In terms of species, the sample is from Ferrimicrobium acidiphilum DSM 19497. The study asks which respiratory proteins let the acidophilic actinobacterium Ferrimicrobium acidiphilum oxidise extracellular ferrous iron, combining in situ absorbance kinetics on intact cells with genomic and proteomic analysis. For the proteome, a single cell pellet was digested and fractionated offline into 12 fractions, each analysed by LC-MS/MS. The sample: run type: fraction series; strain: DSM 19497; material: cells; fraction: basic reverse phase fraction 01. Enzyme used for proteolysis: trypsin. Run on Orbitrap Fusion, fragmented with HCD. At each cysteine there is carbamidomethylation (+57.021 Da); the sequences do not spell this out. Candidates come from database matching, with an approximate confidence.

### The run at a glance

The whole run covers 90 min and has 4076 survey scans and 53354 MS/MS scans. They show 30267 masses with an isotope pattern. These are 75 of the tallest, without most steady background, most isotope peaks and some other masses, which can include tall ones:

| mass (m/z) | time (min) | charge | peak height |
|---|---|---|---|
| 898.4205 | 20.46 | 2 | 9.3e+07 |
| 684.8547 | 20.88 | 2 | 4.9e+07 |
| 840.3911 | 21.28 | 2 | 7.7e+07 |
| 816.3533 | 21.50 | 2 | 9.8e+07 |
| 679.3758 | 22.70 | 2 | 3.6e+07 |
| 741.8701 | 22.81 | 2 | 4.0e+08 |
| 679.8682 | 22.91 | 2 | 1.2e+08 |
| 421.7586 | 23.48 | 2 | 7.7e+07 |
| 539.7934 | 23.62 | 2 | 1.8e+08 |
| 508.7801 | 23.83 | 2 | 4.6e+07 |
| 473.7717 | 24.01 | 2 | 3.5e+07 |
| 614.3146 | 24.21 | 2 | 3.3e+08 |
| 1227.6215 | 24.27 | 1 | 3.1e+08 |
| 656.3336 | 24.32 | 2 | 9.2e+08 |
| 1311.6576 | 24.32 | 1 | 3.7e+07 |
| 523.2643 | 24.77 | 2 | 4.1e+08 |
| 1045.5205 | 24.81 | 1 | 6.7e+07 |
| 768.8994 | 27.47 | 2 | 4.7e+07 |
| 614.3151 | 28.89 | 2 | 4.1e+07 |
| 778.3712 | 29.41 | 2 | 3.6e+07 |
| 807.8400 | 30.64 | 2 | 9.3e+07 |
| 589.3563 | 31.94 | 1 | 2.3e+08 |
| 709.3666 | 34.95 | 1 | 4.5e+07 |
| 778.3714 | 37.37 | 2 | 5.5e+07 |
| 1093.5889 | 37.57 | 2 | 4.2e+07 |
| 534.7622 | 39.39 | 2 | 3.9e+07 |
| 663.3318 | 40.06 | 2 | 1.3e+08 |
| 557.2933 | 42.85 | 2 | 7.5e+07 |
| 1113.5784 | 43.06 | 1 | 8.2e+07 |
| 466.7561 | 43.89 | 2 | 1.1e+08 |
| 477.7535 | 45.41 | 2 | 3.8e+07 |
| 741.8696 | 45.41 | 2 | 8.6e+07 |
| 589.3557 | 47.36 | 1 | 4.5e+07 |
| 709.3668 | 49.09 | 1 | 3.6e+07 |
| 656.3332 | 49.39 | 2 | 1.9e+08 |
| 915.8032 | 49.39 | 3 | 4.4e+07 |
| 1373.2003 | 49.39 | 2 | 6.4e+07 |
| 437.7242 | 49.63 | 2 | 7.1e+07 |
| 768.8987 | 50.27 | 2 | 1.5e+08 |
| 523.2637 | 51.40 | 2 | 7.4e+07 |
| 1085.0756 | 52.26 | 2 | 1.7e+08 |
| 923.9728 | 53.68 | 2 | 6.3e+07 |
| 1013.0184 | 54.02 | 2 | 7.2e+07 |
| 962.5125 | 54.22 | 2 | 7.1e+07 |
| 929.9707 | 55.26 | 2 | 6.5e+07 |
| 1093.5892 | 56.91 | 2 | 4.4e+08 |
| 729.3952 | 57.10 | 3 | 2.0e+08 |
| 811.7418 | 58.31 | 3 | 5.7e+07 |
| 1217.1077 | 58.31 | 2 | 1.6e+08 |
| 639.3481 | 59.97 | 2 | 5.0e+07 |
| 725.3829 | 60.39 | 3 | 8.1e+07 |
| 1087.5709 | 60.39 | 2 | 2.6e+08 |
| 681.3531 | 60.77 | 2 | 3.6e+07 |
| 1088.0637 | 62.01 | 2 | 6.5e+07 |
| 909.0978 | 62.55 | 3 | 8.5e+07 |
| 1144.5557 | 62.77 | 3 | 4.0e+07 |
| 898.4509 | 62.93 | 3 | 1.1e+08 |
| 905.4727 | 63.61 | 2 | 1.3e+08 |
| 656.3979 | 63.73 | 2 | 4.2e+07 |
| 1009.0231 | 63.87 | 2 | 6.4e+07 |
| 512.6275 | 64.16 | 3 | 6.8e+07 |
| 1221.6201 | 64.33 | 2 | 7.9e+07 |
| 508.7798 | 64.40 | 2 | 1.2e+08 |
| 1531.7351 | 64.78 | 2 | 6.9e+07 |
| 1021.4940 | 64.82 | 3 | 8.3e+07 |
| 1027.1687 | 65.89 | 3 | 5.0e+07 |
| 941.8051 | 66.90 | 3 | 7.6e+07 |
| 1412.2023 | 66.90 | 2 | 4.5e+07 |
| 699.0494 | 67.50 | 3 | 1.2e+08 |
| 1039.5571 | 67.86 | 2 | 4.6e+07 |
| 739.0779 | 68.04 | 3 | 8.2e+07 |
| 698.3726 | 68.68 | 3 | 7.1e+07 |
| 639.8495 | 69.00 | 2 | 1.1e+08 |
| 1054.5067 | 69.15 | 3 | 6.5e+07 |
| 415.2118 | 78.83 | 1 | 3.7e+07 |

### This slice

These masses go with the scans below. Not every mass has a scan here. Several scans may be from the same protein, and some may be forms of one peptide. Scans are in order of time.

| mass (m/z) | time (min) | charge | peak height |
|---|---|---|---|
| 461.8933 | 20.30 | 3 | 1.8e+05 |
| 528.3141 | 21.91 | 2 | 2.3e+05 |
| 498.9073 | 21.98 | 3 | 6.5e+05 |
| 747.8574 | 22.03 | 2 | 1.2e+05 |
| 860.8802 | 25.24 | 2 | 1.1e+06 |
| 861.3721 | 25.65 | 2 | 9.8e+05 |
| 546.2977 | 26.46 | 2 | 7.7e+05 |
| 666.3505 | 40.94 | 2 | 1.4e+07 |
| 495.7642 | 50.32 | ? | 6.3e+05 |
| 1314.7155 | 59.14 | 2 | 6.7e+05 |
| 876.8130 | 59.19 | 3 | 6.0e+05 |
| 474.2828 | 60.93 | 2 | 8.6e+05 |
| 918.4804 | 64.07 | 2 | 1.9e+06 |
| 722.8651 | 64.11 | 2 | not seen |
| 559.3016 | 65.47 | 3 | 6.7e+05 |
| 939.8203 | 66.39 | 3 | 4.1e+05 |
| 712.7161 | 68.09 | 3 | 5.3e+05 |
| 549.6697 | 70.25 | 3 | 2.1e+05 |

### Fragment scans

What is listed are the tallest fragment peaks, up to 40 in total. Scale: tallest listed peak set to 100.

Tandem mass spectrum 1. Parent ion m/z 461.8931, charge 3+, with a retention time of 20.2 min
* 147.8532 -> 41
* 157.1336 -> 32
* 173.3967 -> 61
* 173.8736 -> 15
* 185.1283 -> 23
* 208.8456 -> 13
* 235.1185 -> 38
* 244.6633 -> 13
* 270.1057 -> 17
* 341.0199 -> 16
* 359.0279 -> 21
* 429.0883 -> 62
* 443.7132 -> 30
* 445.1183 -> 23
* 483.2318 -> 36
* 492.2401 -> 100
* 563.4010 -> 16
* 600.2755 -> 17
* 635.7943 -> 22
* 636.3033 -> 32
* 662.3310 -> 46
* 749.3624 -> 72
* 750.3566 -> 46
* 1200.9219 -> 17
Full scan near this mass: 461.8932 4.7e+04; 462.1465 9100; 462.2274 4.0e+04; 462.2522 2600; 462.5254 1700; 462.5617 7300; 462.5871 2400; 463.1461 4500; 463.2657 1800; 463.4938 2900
Shortlist:
1. LATDPHSPNEFR, probability 99%
From: Neutral endopeptidase (pepO, A0A0D8FS07)
Annotated peaks: a2 at 157.1336, b2 at 185.1283, int(PH) at 235.1185, y7 2+ at 443.7132, y8-H2O 2+ at 483.2318, y8 2+ at 492.2401, y10 2+ at 600.2755, y11 2+ at 635.7943, y5 at 662.3310, y6 at 749.3624

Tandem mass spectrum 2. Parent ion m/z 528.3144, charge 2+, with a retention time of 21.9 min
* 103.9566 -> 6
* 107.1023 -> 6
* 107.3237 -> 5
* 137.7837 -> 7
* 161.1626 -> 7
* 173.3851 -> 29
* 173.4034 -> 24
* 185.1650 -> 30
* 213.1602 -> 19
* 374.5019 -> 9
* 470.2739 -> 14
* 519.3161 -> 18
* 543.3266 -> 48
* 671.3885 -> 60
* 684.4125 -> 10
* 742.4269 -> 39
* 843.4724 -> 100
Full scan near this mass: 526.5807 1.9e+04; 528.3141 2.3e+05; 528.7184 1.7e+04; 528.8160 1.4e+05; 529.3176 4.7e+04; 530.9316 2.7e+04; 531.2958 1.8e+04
Shortlist:
1. VLTAGAPAVTR, probability 90%
From: N-acetylglucosaminyl-diphospho-decaprenol L-rhamnosyltransferase (wbbL1, A0A0D8FXU0)
Annotated peaks: a2 at 185.1650, b2 at 213.1602, y10-NH3 2+ at 470.2739, precursor-H2O 2+ at 519.3161, y5 at 543.3266, y7 at 671.3885, y8 at 742.4269, y9 at 843.4724

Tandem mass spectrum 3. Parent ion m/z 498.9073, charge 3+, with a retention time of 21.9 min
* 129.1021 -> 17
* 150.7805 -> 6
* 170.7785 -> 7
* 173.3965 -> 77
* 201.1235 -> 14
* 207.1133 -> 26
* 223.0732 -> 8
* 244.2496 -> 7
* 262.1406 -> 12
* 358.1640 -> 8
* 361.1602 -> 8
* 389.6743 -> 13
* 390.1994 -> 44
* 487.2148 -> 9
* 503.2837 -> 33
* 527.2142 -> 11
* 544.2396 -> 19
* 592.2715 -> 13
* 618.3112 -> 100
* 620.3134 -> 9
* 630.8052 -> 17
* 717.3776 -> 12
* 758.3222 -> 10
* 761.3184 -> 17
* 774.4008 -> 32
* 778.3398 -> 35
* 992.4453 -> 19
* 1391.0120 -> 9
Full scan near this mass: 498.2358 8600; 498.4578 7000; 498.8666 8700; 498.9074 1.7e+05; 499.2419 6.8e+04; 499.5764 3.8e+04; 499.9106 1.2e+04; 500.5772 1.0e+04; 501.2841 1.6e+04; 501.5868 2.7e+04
Shortlist:
1. SFKDNEGVDLGADK, probability 99%
From: Chaperone protein DnaK (dnaK, A0A0D8FY77)
Annotated peaks: y1-H2O at 129.1021, a2 at 207.1133, y2 at 262.1406, b6 2+ at 361.1602, b7 2+ at 389.6743, y4 at 390.1994, int(KDNE) at 487.2148, y5 at 503.2837, b5 at 592.2715, y6 at 618.3112, y12 2+ at 630.8052, y7 at 717.3776, b7-NH3 at 761.3184, y8 at 774.4008, b7 at 778.3398, b9 at 992.4453

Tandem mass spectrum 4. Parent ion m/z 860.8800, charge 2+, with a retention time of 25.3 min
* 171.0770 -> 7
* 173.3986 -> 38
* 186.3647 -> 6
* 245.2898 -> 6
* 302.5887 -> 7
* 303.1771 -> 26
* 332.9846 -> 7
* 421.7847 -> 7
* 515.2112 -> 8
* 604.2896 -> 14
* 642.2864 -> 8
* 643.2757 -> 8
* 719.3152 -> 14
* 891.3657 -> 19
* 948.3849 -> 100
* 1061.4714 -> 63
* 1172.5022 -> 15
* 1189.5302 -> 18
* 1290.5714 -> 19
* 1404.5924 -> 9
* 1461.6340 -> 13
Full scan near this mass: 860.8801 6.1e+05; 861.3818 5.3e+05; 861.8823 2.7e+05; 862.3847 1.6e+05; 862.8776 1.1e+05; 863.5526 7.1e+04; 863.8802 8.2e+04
Shortlist:
1. STAGNTQLGGDDWDQR, probability 99%
From: Chaperone protein DnaK (dnaK, A0A0D8FY77)
Annotated peaks: b2-H2O at 171.0770, y2 at 303.1771, b6-NH3 at 515.2112, y4 at 604.2896, b7-H2O at 642.2864, b7-NH3 at 643.2757, y5 at 719.3152, y7 at 891.3657, y8 at 948.3849, y9 at 1061.4714, y10-NH3 at 1172.5022, y10 at 1189.5302, y11 at 1290.5714, y12 at 1404.5924, y13 at 1461.6340

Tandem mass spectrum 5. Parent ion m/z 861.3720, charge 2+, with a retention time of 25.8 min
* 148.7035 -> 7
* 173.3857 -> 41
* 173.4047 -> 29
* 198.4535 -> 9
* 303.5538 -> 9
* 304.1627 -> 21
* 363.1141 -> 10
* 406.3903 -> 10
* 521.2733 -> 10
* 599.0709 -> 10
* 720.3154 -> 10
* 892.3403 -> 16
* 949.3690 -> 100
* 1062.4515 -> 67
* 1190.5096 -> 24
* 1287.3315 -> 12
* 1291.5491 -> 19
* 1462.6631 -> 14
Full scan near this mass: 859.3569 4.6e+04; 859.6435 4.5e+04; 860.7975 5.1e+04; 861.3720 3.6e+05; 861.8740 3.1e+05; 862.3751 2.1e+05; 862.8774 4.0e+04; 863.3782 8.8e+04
Compared with scan 4, this peptide measures about 0.98 Da heavier. Moved by the same mass: that scan's y2 to 304.1627, y7 to 892.3403, y8 to 949.3690, y9 to 1062.4515, y10 to 1190.5096.
Shortlist:
1. STAGNTQLGGDDWDQ(+0.98)R, probability 90%
From: Chaperone protein DnaK (dnaK, A0A0D8FY77)
Annotated peaks: y2 at 304.1627, y7 at 892.3403, y8 at 949.3690, y9 at 1062.4515, y10 at 1190.5096, y11 at 1291.5491

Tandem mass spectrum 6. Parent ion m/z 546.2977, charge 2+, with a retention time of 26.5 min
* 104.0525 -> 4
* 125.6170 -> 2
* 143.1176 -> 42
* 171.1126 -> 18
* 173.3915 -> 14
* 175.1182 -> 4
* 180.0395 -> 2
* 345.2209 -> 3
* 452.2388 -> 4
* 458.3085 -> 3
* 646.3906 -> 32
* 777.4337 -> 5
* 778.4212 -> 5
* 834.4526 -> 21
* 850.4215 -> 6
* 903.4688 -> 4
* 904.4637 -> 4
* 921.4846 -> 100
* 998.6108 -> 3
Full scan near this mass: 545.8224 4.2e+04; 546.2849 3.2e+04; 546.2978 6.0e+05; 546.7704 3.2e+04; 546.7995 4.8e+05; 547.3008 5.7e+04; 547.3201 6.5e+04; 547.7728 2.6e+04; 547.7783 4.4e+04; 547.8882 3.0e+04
Shortlist:
1. AVSGMTSLVAR, probability 99%
From: Periplasmic binding protein domain-containing protein (FEAC_28220, A0A0D8FQN3)
Annotated peaks: immonium M at 104.0525, a2 at 143.1176, b2 at 171.1126, y1 at 175.1182, y3 at 345.2209, y9-H2O 2+ at 452.2388, y4 at 458.3085, y6 at 646.3906, y7 at 777.4337, y8 at 834.4526, y9-H2O at 903.4688, y9-NH3 at 904.4637, y9 at 921.4846

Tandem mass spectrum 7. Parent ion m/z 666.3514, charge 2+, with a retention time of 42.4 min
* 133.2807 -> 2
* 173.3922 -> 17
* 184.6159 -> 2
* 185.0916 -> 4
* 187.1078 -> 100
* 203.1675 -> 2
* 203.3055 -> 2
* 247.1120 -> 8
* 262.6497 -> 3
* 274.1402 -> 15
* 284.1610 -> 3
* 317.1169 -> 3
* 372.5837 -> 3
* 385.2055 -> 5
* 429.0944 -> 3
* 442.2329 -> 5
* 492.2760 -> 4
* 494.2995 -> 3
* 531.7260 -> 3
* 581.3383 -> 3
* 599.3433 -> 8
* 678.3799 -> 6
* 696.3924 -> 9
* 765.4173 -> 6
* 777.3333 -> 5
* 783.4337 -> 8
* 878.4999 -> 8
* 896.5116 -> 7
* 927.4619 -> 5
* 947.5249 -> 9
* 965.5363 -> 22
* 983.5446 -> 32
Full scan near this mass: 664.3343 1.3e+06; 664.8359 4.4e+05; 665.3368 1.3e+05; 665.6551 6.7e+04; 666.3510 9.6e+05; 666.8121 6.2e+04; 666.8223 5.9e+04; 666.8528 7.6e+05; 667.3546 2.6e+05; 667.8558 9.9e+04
Shortlist: no confident match

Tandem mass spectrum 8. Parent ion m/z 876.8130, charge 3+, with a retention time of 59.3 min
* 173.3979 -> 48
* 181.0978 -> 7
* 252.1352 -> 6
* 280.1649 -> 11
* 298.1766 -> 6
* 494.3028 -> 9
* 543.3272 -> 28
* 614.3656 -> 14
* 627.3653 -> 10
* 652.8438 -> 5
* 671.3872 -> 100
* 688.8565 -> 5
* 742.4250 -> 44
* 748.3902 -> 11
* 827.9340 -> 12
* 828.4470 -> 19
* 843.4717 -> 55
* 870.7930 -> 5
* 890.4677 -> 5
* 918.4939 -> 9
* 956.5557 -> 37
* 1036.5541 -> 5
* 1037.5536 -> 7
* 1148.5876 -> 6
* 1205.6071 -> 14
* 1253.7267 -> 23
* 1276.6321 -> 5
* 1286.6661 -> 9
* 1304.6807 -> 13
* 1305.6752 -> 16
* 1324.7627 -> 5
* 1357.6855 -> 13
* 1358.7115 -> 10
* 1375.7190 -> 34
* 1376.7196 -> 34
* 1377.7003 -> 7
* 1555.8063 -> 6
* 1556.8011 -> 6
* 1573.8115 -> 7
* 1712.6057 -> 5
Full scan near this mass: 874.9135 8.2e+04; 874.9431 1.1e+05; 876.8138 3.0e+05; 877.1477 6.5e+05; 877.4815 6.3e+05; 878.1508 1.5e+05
Relative to scan 2, the neutral mass is about 1572.80 Da heavier. Shared peaks include that scan's y5, y7, y8 and y9.
Shortlist:
1. LTN(+0.98)GVYVGLTEGVAPTVLTAGAPAVTR, probability 85%
From: N-acetylglucosaminyl-diphospho-decaprenol L-rhamnosyltransferase (wbbL1, A0A0D8FXU0)
Annotated peaks: int(PTV-H2O) at 280.1649, int(PTV) at 298.1766, y5 at 543.3272, y6 at 614.3656, y13 2+ at 627.3653, y7 at 671.3872, y8 at 742.4250, b7 at 748.3902, y9 at 843.4717, b9 at 918.4939, y10 at 956.5557, b11 at 1148.5876, b12 at 1205.6071, y13 at 1253.7267, b13-H2O at 1286.6661, b13 at 1304.6807, b13 isotope at 1305.6752, y14 at 1324.7627, b14 at 1375.7190, b14 isotope at 1376.7196, b16-H2O at 1555.8063, b16-NH3 at 1556.8011, b16 at 1573.8115

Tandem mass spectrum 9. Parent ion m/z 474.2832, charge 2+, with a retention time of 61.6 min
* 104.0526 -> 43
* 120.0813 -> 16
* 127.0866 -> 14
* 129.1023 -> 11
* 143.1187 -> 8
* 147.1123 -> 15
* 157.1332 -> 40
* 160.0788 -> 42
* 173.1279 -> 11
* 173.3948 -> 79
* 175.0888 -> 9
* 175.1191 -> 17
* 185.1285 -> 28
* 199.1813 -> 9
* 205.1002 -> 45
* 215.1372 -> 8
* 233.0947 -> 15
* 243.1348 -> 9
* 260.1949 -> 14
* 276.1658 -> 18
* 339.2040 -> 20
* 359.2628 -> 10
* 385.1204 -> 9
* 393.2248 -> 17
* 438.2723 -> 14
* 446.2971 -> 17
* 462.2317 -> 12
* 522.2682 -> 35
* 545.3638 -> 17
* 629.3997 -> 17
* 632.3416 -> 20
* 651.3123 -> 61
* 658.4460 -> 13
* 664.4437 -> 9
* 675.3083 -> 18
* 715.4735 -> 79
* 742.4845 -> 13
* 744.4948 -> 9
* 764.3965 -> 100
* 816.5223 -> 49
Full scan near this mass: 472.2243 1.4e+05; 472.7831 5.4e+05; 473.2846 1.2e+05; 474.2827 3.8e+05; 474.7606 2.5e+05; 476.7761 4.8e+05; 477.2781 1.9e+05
Shortlist:
1. MTGLVSVLK, probability 99%
From: Periplasmic binding protein domain-containing protein (FEAC_28220, A0A0D8FQN3)
Annotated peaks: immonium M at 104.0526, y1-H2O at 129.1023, y1 at 147.1123, a2 at 205.1002, y4-NH3 2+ at 215.1372, b2 at 233.0947, y2 at 260.1949, y3 at 359.2628, y4 at 446.2971, y5 at 545.3638, y6 at 658.4460, y7 at 715.4735, y8 at 816.5223

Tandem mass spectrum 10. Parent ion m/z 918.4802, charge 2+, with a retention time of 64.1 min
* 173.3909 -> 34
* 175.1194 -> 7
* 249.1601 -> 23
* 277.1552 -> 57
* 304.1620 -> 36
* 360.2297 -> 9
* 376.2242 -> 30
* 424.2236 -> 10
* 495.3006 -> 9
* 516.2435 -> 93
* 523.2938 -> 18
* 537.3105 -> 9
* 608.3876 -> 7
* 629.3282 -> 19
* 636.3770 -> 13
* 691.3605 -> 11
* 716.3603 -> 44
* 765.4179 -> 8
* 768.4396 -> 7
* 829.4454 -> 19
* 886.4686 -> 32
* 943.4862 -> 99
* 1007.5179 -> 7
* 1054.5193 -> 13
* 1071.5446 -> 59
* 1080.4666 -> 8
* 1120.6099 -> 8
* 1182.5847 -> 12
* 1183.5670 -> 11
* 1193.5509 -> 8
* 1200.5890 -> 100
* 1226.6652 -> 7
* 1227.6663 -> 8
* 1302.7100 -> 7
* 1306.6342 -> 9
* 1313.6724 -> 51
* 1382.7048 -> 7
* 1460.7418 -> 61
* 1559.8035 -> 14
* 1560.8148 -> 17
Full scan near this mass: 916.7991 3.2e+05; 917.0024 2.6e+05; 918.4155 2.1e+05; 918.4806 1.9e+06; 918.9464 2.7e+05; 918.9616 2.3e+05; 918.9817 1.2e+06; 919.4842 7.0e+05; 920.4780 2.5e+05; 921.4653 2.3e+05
Shortlist:
1. YLVFLEQGGLSLPDER, probability 99%
From: Neutral endopeptidase (pepO, A0A0D8FS07)
Annotated peaks: y1 at 175.1194, a2 at 249.1601, b2 at 277.1552, y2 at 304.1620, int(LVF) at 360.2297, b3 at 376.2242, a4 at 495.3006, y4 at 516.2435, b4 at 523.2938, y5 at 629.3282, b5 at 636.3770, y6 at 716.3603, b6 at 765.4179, y7 at 829.4454, y8 at 886.4686, y9 at 943.4862, b9 at 1007.5179, y10-NH3 at 1054.5193, y10 at 1071.5446, b10 at 1120.6099, y11-H2O at 1182.5847, y11-NH3 at 1183.5670, y11 at 1200.5890, b12-H2O at 1302.7100, y12 at 1313.6724, y13 at 1460.7418, y14 at 1559.8035, y14 isotope at 1560.8148

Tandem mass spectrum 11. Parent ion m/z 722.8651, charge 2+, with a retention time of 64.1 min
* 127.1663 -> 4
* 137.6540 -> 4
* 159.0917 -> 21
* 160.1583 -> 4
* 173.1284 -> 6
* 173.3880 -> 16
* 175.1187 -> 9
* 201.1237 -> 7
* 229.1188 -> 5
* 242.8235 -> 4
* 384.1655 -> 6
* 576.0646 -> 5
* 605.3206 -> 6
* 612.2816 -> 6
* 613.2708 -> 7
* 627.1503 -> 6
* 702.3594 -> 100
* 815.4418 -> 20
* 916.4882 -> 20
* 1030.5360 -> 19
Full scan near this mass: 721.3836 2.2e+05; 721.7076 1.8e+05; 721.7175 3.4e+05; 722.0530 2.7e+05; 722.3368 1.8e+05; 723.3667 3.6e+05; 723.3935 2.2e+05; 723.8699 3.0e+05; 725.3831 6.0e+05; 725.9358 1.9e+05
Shortlist:
1. DLWNTLPPFADR, probability 99%
From: DUF4331 domain-containing protein (FEAC_10440, A0A0D8FVY5)
Annotated peaks: immonium W at 159.0917, y1 at 175.1187, a2 at 201.1237, b2 at 229.1188, b5-H2O at 612.2816, b5-NH3 at 613.2708, y6 at 702.3594, y7 at 815.4418, y8 at 916.4882, y9 at 1030.5360

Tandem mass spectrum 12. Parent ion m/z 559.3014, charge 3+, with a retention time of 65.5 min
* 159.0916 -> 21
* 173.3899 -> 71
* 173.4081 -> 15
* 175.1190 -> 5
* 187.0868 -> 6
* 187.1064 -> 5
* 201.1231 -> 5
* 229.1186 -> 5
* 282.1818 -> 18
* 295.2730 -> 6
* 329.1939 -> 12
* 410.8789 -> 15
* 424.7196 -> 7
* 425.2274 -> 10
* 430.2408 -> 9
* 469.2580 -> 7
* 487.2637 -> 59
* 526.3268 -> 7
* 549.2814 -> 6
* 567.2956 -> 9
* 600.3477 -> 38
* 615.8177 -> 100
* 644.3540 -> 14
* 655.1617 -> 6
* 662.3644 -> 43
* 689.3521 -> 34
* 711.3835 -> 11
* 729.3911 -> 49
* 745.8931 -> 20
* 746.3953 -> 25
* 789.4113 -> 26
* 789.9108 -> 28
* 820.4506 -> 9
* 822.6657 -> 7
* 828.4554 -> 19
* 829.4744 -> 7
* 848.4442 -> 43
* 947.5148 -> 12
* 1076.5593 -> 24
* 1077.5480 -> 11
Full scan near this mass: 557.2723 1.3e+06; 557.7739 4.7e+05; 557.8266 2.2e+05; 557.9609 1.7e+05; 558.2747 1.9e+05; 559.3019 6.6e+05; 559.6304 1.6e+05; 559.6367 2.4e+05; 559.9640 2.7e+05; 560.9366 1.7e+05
Shortlist:
1. HPQSVLWVELGTGPR, probability 99%
From: N-acetylglucosaminyl-diphospho-decaprenol L-rhamnosyltransferase (wbbL1, A0A0D8FXU0)
Annotated peaks: immonium W at 159.0916, y1 at 175.1190, int(SV) at 187.1064, int(VE-CO) at 201.1231, int(VE) at 229.1186, y3 at 329.1939, b7 2+ at 424.7196, y4 at 430.2408, y5-H2O at 469.2580, y5 at 487.2637, b5 at 549.2814, y6 at 600.3477, b6-H2O at 644.3540, b6 at 662.3644, y7-H2O at 711.3835, y7 at 729.3911, a7 at 820.4506, y8 at 828.4554, b7 at 848.4442, b8 at 947.5148, b9 at 1076.5593

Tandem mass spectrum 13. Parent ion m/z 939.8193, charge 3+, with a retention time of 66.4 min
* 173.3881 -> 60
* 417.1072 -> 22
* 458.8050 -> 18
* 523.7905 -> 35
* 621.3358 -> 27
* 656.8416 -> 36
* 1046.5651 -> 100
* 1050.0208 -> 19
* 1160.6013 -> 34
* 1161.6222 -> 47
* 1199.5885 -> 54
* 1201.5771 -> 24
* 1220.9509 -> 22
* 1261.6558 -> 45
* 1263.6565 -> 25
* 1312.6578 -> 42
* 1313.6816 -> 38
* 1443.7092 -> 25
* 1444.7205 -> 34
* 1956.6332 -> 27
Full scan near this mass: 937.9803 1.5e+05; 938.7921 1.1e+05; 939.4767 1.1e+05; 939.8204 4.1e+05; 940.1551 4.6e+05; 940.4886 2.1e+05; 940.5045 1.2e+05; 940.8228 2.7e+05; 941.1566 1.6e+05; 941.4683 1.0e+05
Shortlist:
1. LRELVDEDTAGIMLTNPNTLGLFER, probability 90%
From: glycine dehydrogenase (aminomethyl-transferring) (gcvPB, A0A0D8FXH1)
Annotated peaks: y9 2+ at 523.7905, y5 at 621.3358, b12 2+ at 656.8416, y9 at 1046.5651, y10 at 1160.6013, b11 at 1199.5885, y11 at 1261.6558, b12 at 1312.6578, b13 at 1443.7092, b13 isotope at 1444.7205

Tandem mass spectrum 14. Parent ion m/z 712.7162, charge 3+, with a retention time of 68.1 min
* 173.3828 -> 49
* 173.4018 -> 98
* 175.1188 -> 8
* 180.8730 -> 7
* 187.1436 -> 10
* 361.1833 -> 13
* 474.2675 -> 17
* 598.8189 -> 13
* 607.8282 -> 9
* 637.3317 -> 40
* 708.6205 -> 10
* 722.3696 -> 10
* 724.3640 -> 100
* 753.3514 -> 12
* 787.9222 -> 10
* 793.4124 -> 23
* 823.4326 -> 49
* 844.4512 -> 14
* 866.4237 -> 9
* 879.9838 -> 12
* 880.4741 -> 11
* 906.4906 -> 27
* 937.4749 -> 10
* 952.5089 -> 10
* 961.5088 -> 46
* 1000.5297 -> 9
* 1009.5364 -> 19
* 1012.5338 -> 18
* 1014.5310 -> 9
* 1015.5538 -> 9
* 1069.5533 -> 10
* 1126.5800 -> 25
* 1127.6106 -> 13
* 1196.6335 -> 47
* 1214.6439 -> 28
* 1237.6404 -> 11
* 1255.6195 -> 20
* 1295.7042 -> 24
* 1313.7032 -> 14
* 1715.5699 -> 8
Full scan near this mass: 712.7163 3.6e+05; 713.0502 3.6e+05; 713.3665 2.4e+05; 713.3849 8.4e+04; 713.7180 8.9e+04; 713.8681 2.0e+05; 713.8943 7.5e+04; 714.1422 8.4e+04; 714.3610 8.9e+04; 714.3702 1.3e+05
Shortlist:
1. LTYALISHDLSVVSYLADR, probability 99%
From: Glutathione import ATP-binding protein GsiA (gsiA1, A0A0D8FYT6)
Annotated peaks: y1 at 175.1188, a2 at 187.1436, y3 at 361.1833, y4 at 474.2675, b11-H2O 2+ at 598.8189, b11 2+ at 607.8282, y5 at 637.3317, y13-H2O 2+ at 722.3696, y6 at 724.3640, y14 2+ at 787.9222, y7 at 823.4326, y15 2+ at 844.4512, y16 2+ at 879.9838, y17-H2O 2+ at 952.5089, y17 2+ at 961.5088, y9 at 1009.5364, b9 at 1014.5310, b10 at 1127.6106, b11-H2O at 1196.6335, b11 at 1214.6439, y11 at 1237.6404, b12-H2O at 1295.7042, b12 at 1313.7032

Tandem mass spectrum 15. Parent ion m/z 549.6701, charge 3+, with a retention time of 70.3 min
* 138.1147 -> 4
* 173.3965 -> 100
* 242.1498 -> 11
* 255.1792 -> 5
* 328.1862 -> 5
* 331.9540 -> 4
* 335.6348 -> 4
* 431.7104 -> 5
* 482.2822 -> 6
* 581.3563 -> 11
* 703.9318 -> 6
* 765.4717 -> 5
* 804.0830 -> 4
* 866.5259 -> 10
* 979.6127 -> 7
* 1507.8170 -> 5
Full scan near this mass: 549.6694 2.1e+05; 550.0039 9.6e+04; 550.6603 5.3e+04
Shortlist:
1. LQVLDVITAIVGLHR, probability 90%
From: assimilatory sulfite reductase (ferredoxin) (cysI, A0A0D8FR12)
Annotated peaks: b2 at 242.1498, int(VLD) at 328.1862, y4 at 482.2822, y5 at 581.3563, y7 at 765.4717, y8 at 866.5259, y9 at 979.6127

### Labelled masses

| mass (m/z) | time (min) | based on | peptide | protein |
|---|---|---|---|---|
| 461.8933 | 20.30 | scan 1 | LATDPHSPNEFR | pepO |
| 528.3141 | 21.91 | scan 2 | VLTAGAPAVTR | wbbL1 |
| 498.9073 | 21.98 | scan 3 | SFKDNEGVDLGADK | dnaK |
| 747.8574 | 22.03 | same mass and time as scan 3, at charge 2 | SFKDNEGVDLGADK | dnaK |
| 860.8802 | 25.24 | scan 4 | STAGNTQLGGDDWDQR | dnaK |
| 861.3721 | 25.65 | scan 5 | STAGNTQLGGDDWDQ(+0.98)R | dnaK |
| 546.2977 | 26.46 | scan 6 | AVSGMTSLVAR | Periplasmic binding protein domain-containing protein (A0A0D8FQN3) |
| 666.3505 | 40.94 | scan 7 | unknown | - |
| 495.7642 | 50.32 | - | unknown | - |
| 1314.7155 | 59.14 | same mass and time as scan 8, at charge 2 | LTN(+0.98)GVYVGLTEGVAPTVLTAGAPAVTR | wbbL1 |
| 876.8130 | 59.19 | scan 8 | LTN(+0.98)GVYVGLTEGVAPTVLTAGAPAVTR | wbbL1 |
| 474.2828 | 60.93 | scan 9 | MTGLVSVLK | Periplasmic binding protein domain-containing protein (A0A0D8FQN3) |
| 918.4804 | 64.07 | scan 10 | YLVFLEQGGLSLPDER | pepO |
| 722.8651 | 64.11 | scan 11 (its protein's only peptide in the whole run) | DLWNTLPPFADR | DUF4331 domain-containing protein (A0A0D8FVY5) (rests on one peptide) |
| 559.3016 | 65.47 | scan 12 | HPQSVLWVELGTGPR | wbbL1 |
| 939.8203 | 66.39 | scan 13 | LRELVDEDTAGIMLTNPNTLGLFER | gcvPB |
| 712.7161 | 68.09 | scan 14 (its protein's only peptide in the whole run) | LTYALISHDLSVVSYLADR | gsiA1 (rests on one peptide) |
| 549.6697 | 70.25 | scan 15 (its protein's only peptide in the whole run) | LQVLDVITAIVGLHR | cysI (rests on one peptide) |

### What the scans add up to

- Scans 1 and 10: 2 peptides of Neutral endopeptidase (pepO, A0A0D8FS07). These scans cover residues 143-158 and 610-621 of its 655 residues.
- Scans 2, 8 and 12: 3 peptides of N-acetylglucosaminyl-diphospho-decaprenol L-rhamnosyltransferase (wbbL1, A0A0D8FXU0). These scans cover residues 774-788 and 795-821 of its 961 residues.
- Scans 3, 4 and 5: 2 peptides of Chaperone protein DnaK (dnaK, A0A0D8FY77). These scans cover residues 192-207 and 215-228 of its 618 residues.
- Scans 6 and 9: 2 peptides of Periplasmic binding protein domain-containing protein (FEAC_28220, A0A0D8FQN3). These scans cover residues 116-126 and 216-224 of its 398 residues.